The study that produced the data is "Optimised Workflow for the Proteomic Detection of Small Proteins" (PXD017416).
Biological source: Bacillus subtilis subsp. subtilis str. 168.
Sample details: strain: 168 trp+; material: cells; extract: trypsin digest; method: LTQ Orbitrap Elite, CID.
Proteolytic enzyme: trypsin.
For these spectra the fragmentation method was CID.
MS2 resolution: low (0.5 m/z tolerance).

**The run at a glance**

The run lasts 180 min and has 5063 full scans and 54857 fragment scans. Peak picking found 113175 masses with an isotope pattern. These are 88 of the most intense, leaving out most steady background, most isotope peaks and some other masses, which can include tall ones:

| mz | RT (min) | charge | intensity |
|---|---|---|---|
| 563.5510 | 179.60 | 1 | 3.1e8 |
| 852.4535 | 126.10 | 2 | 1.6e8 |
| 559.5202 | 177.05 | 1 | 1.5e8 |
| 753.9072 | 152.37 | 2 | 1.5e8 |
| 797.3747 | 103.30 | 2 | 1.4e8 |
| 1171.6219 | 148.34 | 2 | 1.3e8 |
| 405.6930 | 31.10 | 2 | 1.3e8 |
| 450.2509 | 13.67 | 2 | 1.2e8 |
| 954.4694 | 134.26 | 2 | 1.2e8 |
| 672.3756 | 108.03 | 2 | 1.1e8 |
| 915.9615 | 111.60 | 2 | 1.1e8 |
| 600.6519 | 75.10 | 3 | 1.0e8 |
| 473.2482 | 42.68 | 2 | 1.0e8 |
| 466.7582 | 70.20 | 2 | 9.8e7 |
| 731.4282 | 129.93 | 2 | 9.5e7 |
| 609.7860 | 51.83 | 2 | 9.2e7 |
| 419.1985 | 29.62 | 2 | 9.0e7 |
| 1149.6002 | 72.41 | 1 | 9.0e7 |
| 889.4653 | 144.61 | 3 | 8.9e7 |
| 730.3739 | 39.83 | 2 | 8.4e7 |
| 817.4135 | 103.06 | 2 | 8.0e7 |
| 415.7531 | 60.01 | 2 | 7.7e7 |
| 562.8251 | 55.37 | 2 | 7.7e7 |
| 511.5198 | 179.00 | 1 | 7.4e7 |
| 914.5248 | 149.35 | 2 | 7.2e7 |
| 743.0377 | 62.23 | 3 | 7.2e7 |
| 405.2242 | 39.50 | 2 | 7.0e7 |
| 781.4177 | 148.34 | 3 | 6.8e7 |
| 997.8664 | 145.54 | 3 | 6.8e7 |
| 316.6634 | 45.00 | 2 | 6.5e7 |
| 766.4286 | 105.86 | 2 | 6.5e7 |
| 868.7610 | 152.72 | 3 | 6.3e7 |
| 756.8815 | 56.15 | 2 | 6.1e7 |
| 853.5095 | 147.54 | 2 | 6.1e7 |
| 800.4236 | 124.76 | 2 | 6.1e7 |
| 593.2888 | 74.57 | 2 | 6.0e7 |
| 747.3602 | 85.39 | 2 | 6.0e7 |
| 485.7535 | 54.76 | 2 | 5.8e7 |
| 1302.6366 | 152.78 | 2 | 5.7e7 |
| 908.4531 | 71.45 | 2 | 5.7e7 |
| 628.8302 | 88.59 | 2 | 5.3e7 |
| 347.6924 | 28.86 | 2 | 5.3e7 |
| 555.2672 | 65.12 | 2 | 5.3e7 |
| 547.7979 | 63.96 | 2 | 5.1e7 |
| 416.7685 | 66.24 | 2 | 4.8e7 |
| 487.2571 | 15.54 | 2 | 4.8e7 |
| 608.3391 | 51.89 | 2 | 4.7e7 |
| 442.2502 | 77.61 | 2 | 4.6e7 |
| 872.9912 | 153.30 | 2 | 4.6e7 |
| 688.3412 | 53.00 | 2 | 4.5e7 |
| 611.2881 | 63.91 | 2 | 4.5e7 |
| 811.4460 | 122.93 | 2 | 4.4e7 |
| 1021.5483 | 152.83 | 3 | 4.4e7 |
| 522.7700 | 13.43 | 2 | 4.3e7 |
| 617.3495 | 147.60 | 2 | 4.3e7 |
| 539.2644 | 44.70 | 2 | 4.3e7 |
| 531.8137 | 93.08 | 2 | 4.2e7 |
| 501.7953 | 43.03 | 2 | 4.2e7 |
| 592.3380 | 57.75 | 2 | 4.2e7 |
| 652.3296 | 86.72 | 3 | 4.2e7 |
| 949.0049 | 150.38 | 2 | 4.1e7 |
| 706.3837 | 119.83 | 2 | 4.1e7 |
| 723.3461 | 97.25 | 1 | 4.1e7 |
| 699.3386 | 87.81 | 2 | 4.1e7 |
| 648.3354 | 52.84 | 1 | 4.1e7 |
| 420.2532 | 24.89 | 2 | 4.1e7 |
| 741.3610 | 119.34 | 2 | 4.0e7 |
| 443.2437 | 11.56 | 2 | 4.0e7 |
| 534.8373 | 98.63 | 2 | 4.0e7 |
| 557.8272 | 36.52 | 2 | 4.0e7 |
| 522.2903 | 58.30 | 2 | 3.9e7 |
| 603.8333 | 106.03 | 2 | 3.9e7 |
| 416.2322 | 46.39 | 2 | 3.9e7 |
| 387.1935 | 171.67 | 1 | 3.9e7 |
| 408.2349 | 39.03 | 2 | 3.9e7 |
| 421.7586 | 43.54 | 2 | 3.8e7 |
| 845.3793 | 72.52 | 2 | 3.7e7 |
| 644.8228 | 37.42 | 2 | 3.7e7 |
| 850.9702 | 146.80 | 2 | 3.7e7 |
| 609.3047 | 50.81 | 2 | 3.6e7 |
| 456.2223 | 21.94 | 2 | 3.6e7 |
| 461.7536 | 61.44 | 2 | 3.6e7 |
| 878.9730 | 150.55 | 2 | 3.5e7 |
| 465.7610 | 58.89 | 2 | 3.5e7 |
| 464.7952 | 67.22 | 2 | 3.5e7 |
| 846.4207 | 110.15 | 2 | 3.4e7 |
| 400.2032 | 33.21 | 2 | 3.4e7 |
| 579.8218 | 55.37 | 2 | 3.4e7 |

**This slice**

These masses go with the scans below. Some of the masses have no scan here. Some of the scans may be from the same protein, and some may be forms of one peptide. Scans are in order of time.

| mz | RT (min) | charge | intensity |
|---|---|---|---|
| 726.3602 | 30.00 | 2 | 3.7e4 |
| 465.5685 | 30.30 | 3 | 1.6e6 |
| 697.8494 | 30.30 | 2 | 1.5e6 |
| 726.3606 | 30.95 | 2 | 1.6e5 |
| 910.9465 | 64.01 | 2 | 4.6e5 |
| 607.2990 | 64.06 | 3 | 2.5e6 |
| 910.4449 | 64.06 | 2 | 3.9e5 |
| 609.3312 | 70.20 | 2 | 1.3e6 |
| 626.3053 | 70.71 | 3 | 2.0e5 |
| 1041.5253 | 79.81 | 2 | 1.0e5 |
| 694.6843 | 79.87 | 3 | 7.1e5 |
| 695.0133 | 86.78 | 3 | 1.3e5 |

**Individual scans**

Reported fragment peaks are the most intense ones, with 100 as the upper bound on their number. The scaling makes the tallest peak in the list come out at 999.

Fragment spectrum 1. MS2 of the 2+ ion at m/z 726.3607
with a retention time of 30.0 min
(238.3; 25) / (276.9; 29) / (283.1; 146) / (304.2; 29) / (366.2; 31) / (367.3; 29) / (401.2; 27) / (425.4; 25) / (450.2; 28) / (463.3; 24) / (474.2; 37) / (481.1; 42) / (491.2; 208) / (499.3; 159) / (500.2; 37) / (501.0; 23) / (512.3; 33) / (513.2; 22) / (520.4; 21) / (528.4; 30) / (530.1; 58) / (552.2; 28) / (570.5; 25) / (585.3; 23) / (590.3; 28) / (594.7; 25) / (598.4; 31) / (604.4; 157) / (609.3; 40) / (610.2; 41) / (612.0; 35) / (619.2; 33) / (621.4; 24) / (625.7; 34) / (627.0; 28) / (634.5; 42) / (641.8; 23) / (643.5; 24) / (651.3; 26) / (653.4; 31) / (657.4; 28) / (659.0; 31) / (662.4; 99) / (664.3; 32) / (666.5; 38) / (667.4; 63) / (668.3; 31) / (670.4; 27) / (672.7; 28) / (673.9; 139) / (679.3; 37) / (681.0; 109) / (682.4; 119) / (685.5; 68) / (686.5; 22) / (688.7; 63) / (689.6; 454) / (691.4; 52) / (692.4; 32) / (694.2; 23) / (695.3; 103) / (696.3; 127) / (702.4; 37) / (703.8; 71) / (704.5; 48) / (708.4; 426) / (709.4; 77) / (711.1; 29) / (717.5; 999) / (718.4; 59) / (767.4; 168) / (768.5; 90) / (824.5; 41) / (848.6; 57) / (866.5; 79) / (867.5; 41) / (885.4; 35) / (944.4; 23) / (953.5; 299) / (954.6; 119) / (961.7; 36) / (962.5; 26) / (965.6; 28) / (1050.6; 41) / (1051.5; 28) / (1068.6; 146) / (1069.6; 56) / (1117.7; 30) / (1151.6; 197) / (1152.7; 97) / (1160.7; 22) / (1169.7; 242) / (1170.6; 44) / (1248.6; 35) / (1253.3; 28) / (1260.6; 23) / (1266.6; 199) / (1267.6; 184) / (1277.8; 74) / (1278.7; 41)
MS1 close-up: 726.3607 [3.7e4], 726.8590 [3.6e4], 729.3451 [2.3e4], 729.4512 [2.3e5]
Best match: [Carbamidomethyl]-KPTDSVYISNDR
ID confidence: 0.65
Could also be: K[Carbamidomethyl]PTDSVYISNDR, probability 0.10; something else, probability 0.25
Positional isomers that this scan does not fully resolve.
Marked peaks, assuming the first:
283.1  b2
366.2  b3-H2O
474.2  y4-NH3
491.2  y4
499.3  b4
500.2  b4 iso1
604.4  y5
657.4  a6
667.4  b6-H2O
717.5  precursor-H2O++
767.4  y6
768.5  y6 iso1
866.5  y7
867.5  y7 iso1
944.4  b8-NH3
953.5  y8
954.6  y8 iso1
961.7  b8
962.5  b8 iso1
1050.6  y9-H2O
1068.6  y9
1069.6  y9 iso1
1151.6  y10-H2O
1152.7  y10-H2O iso1
1169.7  y10
1170.6  y10 iso1
1248.6  y11-H2O
1260.6  b11-NH3
1266.6  y11
1267.6  y11 iso1

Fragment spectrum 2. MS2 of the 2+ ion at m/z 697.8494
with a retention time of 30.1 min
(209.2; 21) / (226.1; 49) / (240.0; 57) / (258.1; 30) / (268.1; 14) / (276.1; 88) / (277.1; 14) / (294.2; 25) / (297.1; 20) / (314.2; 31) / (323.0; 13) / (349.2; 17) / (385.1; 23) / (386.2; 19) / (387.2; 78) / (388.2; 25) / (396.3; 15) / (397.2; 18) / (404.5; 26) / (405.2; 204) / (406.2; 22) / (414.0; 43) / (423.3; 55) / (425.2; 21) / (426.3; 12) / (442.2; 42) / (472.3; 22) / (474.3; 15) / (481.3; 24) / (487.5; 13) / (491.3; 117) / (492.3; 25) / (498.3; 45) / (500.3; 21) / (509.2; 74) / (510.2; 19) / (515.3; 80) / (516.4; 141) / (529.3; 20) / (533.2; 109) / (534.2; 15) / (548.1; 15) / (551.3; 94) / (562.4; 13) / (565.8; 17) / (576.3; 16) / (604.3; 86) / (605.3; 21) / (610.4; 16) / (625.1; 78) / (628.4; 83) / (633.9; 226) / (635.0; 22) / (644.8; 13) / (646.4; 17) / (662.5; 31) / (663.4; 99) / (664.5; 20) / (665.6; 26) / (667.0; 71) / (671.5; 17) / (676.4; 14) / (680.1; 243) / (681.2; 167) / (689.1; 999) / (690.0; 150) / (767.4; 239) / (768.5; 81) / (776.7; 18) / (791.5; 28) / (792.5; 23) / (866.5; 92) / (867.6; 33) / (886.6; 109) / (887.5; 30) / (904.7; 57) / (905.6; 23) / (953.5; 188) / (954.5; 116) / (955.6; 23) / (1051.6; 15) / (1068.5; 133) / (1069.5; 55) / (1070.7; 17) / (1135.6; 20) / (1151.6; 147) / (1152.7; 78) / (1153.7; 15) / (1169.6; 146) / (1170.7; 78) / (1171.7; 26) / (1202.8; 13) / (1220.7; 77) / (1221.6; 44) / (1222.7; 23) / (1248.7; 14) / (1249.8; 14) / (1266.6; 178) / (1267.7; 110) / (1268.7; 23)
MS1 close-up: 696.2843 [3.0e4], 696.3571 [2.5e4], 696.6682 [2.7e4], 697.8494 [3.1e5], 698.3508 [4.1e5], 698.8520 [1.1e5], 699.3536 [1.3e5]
Best match: KPTDSVYISNDR
ID confidence: 0.99
Marked peaks:
209.2  b2-NH3
226.1  b2
387.2  y3-NH3
388.2  y3-NH3 iso1
425.2  b4-NH3
442.2  b4
491.3  y4
492.3  y4 iso1
529.3  b5
604.3  y5
605.3  y5 iso1
628.4  b6
633.9  y11++
689.1  precursor-H2O++
767.4  y6
768.5  y6 iso1
791.5  b7
866.5  y7
867.6  y7 iso1
953.5  y8
954.5  y8 iso1
1068.5  y9
1069.5  y9 iso1
1151.6  y10-H2O
1152.7  y10-H2O iso1
1169.6  y10
1170.7  y10 iso1
1220.7  b11
1221.6  b11 iso1
1266.6  y11
1267.7  y11 iso1

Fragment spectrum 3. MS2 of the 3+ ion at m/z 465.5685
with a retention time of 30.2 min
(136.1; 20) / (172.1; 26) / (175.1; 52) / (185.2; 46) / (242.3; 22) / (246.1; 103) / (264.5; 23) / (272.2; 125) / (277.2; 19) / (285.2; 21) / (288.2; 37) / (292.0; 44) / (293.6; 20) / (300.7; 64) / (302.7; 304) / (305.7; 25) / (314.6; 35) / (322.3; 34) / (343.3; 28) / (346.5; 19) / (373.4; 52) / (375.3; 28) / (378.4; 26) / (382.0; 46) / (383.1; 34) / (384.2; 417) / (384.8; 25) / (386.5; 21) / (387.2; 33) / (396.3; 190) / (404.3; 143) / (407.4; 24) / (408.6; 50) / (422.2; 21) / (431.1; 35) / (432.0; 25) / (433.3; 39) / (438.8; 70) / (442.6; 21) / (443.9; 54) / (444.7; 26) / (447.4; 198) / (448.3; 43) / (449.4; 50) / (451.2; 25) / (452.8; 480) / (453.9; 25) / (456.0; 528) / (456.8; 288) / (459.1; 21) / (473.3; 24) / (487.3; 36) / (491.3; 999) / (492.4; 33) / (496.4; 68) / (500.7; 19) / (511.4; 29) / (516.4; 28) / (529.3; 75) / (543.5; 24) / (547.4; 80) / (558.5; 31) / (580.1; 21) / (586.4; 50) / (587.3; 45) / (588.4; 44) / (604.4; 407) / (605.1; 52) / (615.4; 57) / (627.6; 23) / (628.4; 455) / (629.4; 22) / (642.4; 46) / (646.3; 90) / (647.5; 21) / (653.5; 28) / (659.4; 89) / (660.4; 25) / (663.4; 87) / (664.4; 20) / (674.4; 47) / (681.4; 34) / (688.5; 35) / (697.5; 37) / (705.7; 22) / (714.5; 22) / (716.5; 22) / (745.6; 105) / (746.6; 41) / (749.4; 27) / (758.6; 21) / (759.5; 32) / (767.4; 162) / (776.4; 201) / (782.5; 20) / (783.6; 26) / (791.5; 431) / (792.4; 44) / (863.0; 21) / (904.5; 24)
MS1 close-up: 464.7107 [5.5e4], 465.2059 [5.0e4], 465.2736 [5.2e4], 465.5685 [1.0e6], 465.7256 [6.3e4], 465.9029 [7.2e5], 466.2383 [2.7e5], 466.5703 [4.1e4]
The same neutral mass as scan 2, in a different charge state and at about the same time. Recurring here: that scan's b5, b6, b7, y4, y5 and y6.
Best match: KPTDSVYISNDR
ID confidence: 0.99
Marked peaks:
136.1  imm Y
175.1  y1
246.1  y4++
272.2  y2-H2O
302.7  y5++
384.2  y6++
396.3  b7++
404.3  y3
452.8  b8++
473.3  y4-H2O
491.3  y4
492.4  y4 iso1
529.3  b5
604.4  y5
628.4  b6
629.4  b6 iso1
767.4  y6
791.5  b7
792.4  b7 iso1
904.5  b8

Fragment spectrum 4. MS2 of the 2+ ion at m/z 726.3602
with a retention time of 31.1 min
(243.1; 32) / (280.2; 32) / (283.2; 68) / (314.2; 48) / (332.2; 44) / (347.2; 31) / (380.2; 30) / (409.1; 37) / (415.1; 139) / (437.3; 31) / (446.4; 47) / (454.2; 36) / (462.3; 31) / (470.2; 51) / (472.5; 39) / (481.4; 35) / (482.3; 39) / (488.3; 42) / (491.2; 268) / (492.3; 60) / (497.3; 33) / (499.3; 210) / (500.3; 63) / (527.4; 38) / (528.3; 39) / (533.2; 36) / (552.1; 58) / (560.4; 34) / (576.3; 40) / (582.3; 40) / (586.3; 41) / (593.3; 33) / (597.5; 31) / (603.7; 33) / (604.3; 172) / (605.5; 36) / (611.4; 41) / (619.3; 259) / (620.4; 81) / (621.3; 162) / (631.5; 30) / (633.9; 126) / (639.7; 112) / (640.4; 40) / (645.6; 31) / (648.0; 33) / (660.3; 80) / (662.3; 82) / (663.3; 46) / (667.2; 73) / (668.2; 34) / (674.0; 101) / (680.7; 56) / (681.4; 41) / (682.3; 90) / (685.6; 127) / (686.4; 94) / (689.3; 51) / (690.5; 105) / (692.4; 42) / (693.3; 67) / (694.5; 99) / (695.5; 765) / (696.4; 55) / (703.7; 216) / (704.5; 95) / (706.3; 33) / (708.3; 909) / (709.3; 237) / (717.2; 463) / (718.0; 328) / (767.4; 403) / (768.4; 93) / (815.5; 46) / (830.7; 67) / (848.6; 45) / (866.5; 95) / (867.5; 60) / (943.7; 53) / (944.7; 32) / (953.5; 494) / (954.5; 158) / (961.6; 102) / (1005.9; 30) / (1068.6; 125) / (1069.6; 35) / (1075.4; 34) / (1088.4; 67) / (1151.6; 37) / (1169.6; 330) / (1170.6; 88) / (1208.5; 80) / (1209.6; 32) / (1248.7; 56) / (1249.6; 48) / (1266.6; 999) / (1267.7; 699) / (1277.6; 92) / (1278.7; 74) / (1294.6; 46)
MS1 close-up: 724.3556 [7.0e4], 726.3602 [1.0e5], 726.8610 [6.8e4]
Against scan 2, the neutral mass is about 57.02 Da heavier. Shared peaks include scan 2's y5, y6, y7, y8, y9, y10, y11 and y11++. Shifted by that mass: that scan's b2 to 283.2, b4 to 499.3, b11 to 1277.6.
Best match: [Carbamidomethyl]-KPTDSVYISNDR
ID confidence: 0.75
Could also be: K[Carbamidomethyl]PTDSVYISNDR, probability 0.15
Positional isomers that this scan does not fully resolve.
Marked peaks, assuming the first:
283.2  b2
482.3  b4-NH3
491.2  y4
492.3  y4 iso1
499.3  b4
500.3  b4 iso1
604.3  y5
605.5  y5 iso1
633.9  y11++
717.2  precursor-H2O++
767.4  y6
768.4  y6 iso1
866.5  y7
867.5  y7 iso1
953.5  y8
954.5  y8 iso1
961.6  b8
1068.6  y9
1069.6  y9 iso1
1151.6  y10-H2O
1169.6  y10
1170.6  y10 iso1
1248.7  y11-H2O
1266.6  y11
1267.7  y11 iso1
1277.6  b11
1278.7  b11 iso1

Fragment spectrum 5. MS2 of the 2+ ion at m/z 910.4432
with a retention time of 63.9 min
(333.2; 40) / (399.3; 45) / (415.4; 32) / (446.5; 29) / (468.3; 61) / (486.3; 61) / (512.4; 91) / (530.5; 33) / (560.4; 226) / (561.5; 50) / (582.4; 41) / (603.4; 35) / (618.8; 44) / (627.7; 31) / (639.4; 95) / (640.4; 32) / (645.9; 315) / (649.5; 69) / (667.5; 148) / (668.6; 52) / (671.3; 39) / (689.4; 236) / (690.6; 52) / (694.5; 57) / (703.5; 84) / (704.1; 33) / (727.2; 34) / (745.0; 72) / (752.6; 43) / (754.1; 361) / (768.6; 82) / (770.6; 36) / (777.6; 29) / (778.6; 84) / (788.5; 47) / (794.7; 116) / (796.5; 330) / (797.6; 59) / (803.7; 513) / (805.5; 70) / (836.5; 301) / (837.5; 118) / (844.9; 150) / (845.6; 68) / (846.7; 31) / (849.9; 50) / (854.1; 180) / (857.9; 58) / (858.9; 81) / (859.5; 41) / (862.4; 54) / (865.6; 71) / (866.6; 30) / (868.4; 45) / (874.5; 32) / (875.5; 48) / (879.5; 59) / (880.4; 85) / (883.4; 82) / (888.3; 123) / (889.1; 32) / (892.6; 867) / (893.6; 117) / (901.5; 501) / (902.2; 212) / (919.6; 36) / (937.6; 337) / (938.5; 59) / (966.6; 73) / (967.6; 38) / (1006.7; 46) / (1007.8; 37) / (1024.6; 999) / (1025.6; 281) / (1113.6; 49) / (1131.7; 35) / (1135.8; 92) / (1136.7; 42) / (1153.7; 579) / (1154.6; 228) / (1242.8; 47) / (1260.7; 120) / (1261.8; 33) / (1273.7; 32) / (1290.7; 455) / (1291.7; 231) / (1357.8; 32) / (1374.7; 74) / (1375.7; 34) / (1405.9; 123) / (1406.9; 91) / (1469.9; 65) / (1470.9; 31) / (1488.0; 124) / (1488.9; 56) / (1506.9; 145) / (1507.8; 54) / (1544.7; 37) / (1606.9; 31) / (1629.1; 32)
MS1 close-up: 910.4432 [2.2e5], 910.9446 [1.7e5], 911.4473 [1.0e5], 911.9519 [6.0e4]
Best match: ITVTDHESTFENIGTR
ID confidence: 0.99
Marked peaks:
333.2  y3
415.4  b4
446.5  y4
512.4  b5-H2O
530.5  b5
560.4  y5
561.5  y5 iso1
639.4  a6
645.9  y11++
649.5  b6-H2O
667.5  b6
668.6  b6 iso1
689.4  y6
703.5  y12++
754.1  y13++
768.6  a7
778.6  b7-H2O
794.7  y14-H2O++
796.5  b7
797.6  b7 iso1
803.7  y14++
836.5  y7
837.5  y7 iso1
854.1  y15++
865.6  b8-H2O
866.6  b8-H2O iso1
883.4  b8
901.5  precursor-H2O++
919.6  y8-H2O
937.6  y8
938.5  y8 iso1
966.6  b9-H2O
967.6  b9-H2O iso1
1006.7  y9-H2O
1007.8  y9-H2O iso1
1024.6  y9
1025.6  y9 iso1
1113.6  b10-H2O
1131.7  b10
1153.7  y10
1154.6  y10 iso1
1242.8  b11-H2O
1260.7  b11
1261.8  b11 iso1
1273.7  y11-NH3
1290.7  y11
1291.7  y11 iso1
1357.8  b12-NH3
1374.7  b12
1375.7  b12 iso1
1405.9  y12
1406.9  y12 iso1
1506.9  y13
1507.8  y13 iso1
1544.7  b14

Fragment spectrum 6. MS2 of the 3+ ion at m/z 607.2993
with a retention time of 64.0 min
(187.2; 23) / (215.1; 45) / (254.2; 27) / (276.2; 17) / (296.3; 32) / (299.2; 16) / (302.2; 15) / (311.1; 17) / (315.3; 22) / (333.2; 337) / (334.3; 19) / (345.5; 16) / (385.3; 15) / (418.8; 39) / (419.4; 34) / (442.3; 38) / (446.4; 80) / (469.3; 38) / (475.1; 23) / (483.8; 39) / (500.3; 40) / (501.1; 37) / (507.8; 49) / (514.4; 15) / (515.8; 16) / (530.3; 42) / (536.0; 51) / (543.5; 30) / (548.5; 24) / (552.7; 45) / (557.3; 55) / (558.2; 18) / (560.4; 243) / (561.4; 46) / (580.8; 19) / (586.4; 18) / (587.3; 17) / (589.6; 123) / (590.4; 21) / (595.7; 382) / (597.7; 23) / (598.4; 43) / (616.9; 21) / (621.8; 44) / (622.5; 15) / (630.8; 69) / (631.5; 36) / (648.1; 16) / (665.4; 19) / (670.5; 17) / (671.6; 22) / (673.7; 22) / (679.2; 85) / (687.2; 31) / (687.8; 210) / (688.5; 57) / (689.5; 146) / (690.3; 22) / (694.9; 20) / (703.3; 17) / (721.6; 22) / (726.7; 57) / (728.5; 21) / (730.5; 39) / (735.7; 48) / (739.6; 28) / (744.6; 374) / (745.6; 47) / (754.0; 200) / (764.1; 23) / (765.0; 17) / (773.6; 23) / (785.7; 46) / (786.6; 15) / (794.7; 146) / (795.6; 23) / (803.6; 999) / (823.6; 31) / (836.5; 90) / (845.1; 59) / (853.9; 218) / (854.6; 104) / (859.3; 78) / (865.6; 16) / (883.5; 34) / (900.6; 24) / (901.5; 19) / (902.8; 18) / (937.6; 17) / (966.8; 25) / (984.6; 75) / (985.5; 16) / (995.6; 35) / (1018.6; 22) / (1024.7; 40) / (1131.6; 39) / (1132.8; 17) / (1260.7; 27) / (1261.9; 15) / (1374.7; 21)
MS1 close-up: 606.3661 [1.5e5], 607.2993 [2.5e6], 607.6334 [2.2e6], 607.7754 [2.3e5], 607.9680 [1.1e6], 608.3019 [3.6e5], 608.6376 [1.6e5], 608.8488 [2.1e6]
Same neutral mass as scan 5, in a different charge state and at about the same time. Recurring here: scan 5's y4, y5, y6, y7, y9, y13++, y14++ and y15++.
Best match: ITVTDHESTFENIGTR
ID confidence: 0.99
Marked peaks:
187.2  a2
296.3  b3-H2O
315.3  y3-H2O
333.2  y3
418.8  y7++
442.3  b8++
446.4  y4
530.3  b5
560.4  y5
561.4  y5 iso1
679.2  b12-H2O++
687.8  b12++
689.5  y6
690.3  y6 iso1
744.6  b13++
754.0  y13++
794.7  y14-H2O++
803.6  y14++
823.6  b15++
836.5  y7
853.9  y15++
883.5  b8
984.6  b9
985.5  b9 iso1
1024.7  y9
1131.6  b10
1132.8  b10 iso1
1260.7  b11
1261.9  b11 iso1
1374.7  b12

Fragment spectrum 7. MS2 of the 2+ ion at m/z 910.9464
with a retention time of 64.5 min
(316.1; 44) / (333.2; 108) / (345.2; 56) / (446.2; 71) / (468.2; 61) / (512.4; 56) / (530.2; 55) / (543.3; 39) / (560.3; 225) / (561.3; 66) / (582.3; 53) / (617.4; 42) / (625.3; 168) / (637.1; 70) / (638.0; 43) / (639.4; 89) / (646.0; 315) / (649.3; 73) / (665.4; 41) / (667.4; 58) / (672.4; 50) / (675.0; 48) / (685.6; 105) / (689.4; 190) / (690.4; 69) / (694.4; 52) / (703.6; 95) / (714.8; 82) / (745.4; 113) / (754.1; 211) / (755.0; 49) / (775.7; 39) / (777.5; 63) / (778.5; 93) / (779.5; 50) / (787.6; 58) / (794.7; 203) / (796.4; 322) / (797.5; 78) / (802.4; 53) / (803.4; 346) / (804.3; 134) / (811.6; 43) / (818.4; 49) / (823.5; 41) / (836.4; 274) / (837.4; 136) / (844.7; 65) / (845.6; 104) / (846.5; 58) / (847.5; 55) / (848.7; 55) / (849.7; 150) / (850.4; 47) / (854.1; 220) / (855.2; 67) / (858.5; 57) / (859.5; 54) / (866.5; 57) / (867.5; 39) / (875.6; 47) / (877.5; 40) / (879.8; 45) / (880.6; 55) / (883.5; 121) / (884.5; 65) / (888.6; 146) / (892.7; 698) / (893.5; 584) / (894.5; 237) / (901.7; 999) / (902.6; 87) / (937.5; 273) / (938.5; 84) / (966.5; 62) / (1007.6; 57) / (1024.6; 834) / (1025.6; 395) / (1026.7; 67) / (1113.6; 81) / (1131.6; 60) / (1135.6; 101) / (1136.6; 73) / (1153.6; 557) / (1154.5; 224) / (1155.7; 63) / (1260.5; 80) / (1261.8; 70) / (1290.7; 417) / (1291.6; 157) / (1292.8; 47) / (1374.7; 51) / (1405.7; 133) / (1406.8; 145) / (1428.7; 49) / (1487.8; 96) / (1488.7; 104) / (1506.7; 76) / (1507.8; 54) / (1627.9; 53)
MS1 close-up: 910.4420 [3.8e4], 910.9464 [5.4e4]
Best match: ITVTDHESTFENIGTR isolated at M+1
ID confidence: 0.99
Marked peaks:
316.1  y3-NH3
333.2  y3
446.2  y4
512.4  b5-H2O
530.2  b5
543.3  y5-NH3
560.3  y5
561.3  y5 iso1
639.4  a6
646.0  y11++
649.3  b6-H2O
667.4  b6
672.4  y6-NH3
689.4  y6
690.4  y6 iso1
703.6  y12++
754.1  y13++
778.5  b7-H2O
779.5  b7-H2O iso1
796.4  b7
797.5  b7 iso1
803.4  y14++
818.4  y7-H2O
836.4  y7
837.4  y7 iso1
854.1  y15++
883.5  b8
884.5  b8 iso1
901.7  precursor-H2O++
937.5  y8
938.5  y8 iso1
966.5  b9-H2O
1024.6  y9
1025.6  y9 iso1
1113.6  b10-H2O
1131.6  b10
1135.6  y10-H2O
1153.6  y10
1154.5  y10 iso1
1260.5  b11
1290.7  y11
1291.6  y11 iso1
1374.7  b12
1405.7  y12
1406.8  y12 iso1
1487.8  b13
1488.7  y13-H2O
1506.7  y13
1507.8  y13 iso1
1627.9  b15-H2O

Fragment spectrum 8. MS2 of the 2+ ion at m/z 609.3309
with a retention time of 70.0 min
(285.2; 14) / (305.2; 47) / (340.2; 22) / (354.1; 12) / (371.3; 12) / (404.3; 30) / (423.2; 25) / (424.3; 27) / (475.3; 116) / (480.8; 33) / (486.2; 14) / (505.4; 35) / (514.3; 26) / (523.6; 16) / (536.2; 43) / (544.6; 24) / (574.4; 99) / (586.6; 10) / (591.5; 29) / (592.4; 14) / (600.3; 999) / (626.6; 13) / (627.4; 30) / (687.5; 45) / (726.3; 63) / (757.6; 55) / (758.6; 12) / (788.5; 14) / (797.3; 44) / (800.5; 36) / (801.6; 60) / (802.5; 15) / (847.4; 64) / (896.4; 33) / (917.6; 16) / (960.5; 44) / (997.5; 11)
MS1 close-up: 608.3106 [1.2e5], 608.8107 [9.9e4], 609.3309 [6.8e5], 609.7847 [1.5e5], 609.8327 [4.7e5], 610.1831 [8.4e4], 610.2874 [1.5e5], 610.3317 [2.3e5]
Best match: QEIC[Carbamidomethyl]IVAVTGK
ID confidence: 0.99
Marked peaks:
305.2  y3
354.1  b3-NH3
404.3  y4
424.3  y8++
475.3  y5
480.8  y9++
514.3  b4-NH3
574.4  y6
600.3  precursor-H2O++
627.4  b5-NH3
687.5  y7
726.3  b6-NH3
797.3  b7-NH3
847.4  y8
896.4  b8-NH3
960.5  y9

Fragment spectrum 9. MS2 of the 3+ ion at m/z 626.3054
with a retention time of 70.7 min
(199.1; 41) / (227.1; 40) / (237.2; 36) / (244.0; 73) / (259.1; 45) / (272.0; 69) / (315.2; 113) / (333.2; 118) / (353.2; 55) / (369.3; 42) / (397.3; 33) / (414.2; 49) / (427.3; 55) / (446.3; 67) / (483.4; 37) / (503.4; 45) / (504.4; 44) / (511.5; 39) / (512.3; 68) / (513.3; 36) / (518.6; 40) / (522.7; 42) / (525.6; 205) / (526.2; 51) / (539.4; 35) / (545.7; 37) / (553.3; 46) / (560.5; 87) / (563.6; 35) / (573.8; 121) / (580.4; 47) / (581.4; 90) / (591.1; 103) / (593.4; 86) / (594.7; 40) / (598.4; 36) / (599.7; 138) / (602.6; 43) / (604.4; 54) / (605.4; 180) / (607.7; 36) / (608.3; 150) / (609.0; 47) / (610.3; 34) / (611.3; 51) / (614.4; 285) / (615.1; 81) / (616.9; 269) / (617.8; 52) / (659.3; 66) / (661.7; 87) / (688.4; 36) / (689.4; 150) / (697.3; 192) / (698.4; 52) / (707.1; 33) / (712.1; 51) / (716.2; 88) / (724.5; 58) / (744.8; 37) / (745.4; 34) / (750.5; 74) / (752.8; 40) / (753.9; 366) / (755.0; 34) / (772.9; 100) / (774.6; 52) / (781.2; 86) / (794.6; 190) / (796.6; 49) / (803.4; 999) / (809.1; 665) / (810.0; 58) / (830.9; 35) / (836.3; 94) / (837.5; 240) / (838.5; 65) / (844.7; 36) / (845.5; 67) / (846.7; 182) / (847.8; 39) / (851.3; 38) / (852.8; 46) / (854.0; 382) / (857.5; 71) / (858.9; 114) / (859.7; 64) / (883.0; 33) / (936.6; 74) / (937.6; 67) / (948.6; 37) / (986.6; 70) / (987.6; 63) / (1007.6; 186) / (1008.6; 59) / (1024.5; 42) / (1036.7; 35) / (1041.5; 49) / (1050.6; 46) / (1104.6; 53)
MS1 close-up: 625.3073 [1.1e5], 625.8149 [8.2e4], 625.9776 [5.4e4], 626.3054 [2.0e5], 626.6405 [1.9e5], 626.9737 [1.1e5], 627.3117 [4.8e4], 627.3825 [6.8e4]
Compared with scan 6, this peptide measures about 57.02 Da heavier. Recurring here: scan 6's y4, y5, y6, y7, y9, y13++, y14++ and y15++. Shifted by that mass, divided by the ion's charge: that scan's b9 to 1041.5, b12++ to 716.2, b13++ to 772.9.
Best match: [Carbamidomethyl]-ITVTDHESTFENIGTR
ID confidence: 0.85
Could also be: something else, probability 0.15
Marked peaks:
315.2  y3-H2O
333.2  y3
446.3  y4
560.5  y5
689.4  y6
716.2  b12++
724.5  b6
753.9  y13++
772.9  b13++
794.6  y14-H2O++
803.4  y14++
836.3  y7
854.0  y15++
1024.5  y9
1041.5  b9

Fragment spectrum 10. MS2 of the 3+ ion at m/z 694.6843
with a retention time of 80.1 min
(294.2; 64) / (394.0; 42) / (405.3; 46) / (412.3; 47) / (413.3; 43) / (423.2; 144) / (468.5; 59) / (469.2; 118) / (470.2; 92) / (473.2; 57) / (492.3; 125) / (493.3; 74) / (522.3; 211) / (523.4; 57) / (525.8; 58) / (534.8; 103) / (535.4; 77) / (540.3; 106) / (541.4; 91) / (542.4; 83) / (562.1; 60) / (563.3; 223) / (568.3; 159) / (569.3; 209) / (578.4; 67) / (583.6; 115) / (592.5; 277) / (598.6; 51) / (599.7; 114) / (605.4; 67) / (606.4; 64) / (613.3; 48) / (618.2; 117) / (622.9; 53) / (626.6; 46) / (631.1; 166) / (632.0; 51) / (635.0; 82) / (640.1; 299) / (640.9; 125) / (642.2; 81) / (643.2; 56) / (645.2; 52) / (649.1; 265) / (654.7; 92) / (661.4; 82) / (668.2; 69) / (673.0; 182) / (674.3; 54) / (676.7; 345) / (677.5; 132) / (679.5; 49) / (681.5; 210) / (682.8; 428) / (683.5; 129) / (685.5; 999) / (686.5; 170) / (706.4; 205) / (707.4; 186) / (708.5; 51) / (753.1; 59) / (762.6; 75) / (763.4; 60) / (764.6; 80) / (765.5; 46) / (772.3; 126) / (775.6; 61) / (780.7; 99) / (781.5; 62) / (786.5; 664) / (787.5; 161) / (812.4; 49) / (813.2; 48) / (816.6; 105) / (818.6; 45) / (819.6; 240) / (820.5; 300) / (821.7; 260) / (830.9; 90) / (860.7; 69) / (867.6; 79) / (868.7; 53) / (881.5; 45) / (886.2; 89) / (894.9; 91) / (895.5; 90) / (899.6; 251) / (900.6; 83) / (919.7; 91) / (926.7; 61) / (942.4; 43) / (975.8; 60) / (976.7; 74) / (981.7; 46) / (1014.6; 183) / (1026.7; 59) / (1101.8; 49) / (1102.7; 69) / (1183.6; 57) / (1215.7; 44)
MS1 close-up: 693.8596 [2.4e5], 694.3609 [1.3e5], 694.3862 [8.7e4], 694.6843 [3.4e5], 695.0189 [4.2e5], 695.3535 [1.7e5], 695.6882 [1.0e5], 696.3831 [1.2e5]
Best match: LVHEVTTSNSDLTYVEFK
ID confidence: 0.99
Marked peaks:
294.2  y2
405.3  y3-H2O
423.2  y3
522.3  y4
523.4  y4 iso1
534.8  b10++
578.4  b5
583.6  b11-H2O++
592.5  b11++
640.1  b12-H2O++
649.1  b12++
661.4  b6-H2O
679.5  b6
685.5  y5
686.5  y5 iso1
753.1  y13++
786.5  y6
787.5  y6 iso1
867.6  b8
868.7  b8 iso1
886.2  b16-H2O++
894.9  b16++
899.6  y7
900.6  y7 iso1
981.7  b9
1014.6  y8
1183.6  b11
1215.7  y10

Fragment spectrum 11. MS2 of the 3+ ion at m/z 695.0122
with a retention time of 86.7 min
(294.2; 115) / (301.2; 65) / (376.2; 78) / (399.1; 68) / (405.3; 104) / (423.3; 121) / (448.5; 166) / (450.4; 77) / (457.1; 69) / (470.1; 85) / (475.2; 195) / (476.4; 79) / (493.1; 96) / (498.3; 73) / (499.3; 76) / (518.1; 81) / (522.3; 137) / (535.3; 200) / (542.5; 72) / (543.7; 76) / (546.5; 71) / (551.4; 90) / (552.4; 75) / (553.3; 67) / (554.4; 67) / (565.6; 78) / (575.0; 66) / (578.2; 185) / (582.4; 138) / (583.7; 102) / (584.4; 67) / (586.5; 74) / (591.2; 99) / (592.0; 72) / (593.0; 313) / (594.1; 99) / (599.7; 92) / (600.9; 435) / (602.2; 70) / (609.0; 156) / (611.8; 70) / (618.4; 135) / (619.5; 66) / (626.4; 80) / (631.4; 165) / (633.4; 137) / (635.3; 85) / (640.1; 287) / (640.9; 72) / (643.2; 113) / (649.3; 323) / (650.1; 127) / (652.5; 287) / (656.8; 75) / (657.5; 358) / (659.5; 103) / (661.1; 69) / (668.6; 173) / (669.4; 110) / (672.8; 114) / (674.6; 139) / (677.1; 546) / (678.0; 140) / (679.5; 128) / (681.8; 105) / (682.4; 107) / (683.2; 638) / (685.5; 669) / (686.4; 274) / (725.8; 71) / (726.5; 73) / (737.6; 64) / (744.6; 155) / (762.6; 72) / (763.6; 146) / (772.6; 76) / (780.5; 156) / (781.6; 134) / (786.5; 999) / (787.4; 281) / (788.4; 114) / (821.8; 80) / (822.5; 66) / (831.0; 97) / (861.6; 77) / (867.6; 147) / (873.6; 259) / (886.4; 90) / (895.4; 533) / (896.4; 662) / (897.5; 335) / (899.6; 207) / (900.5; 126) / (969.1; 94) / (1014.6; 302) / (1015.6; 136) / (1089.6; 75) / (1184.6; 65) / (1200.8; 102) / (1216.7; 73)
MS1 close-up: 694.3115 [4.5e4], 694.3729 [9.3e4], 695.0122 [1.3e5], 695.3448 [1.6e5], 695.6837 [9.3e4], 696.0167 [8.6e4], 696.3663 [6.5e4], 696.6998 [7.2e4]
Compared with scan 10, the neutral mass is about 0.98 Da heavier. The peaks in common include that scan's b12++, y2, y3, y4, y5, y6, y7 and y8.
Best match: LVHEVTTSN[Deamidated]SDLTYVEFK
ID confidence: 0.95
Marked peaks:
294.2  y2
405.3  y3-H2O
423.3  y3
450.4  y7++
522.3  y4
535.3  b10++
551.4  y9++
593.0  b11++
609.0  y10++
649.3  b12++
652.5  y11++
657.5  y17+++
679.5  b6
685.5  y5
686.4  y5 iso1
762.6  b7-H2O
780.5  b7
786.5  y6
787.4  y6 iso1
831.0  b15++
867.6  y15++ or b8
895.4  b16++
899.6  y7
900.5  y7 iso1
969.1  b17++
1014.6  y8
1015.6  y8 iso1
1184.6  b11
1216.7  y10

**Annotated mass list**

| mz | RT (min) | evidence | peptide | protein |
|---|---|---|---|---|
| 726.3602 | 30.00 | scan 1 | [Carbamidomethyl]-KPTDSVYISNDR (uncertain) | iolB, if the peptide is right |
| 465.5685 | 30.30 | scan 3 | KPTDSVYISNDR | iolB |
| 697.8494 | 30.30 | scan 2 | KPTDSVYISNDR | iolB |
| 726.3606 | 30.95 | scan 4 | [Carbamidomethyl]-KPTDSVYISNDR (site uncertain) | iolB |
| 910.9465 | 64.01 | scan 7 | ITVTDHESTFENIGTR isolated at M+1 | iolB |
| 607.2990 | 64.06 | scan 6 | ITVTDHESTFENIGTR | iolB |
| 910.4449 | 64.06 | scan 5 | ITVTDHESTFENIGTR | iolB |
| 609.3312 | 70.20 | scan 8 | QEIC[Carbamidomethyl]IVAVTGK | iolB |
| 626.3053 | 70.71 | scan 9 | [Carbamidomethyl]-ITVTDHESTFENIGTR | iolB |
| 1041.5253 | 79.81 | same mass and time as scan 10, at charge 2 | LVHEVTTSNSDLTYVEFK | iolB |
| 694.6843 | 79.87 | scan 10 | LVHEVTTSNSDLTYVEFK | iolB |
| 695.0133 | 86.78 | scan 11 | LVHEVTTSN[Deamidated]SDLTYVEFK | iolB |

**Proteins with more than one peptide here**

- Scans 2, 3, 4, 5, 6, 7, 8, 9, 10 and 11: 4 peptides of 5-deoxy-glucuronate isomerase (iolB, P42413). These scans cover residues 19-36, 53-79 and 86-97 of its 271 residues. Scan 1 may belong here too.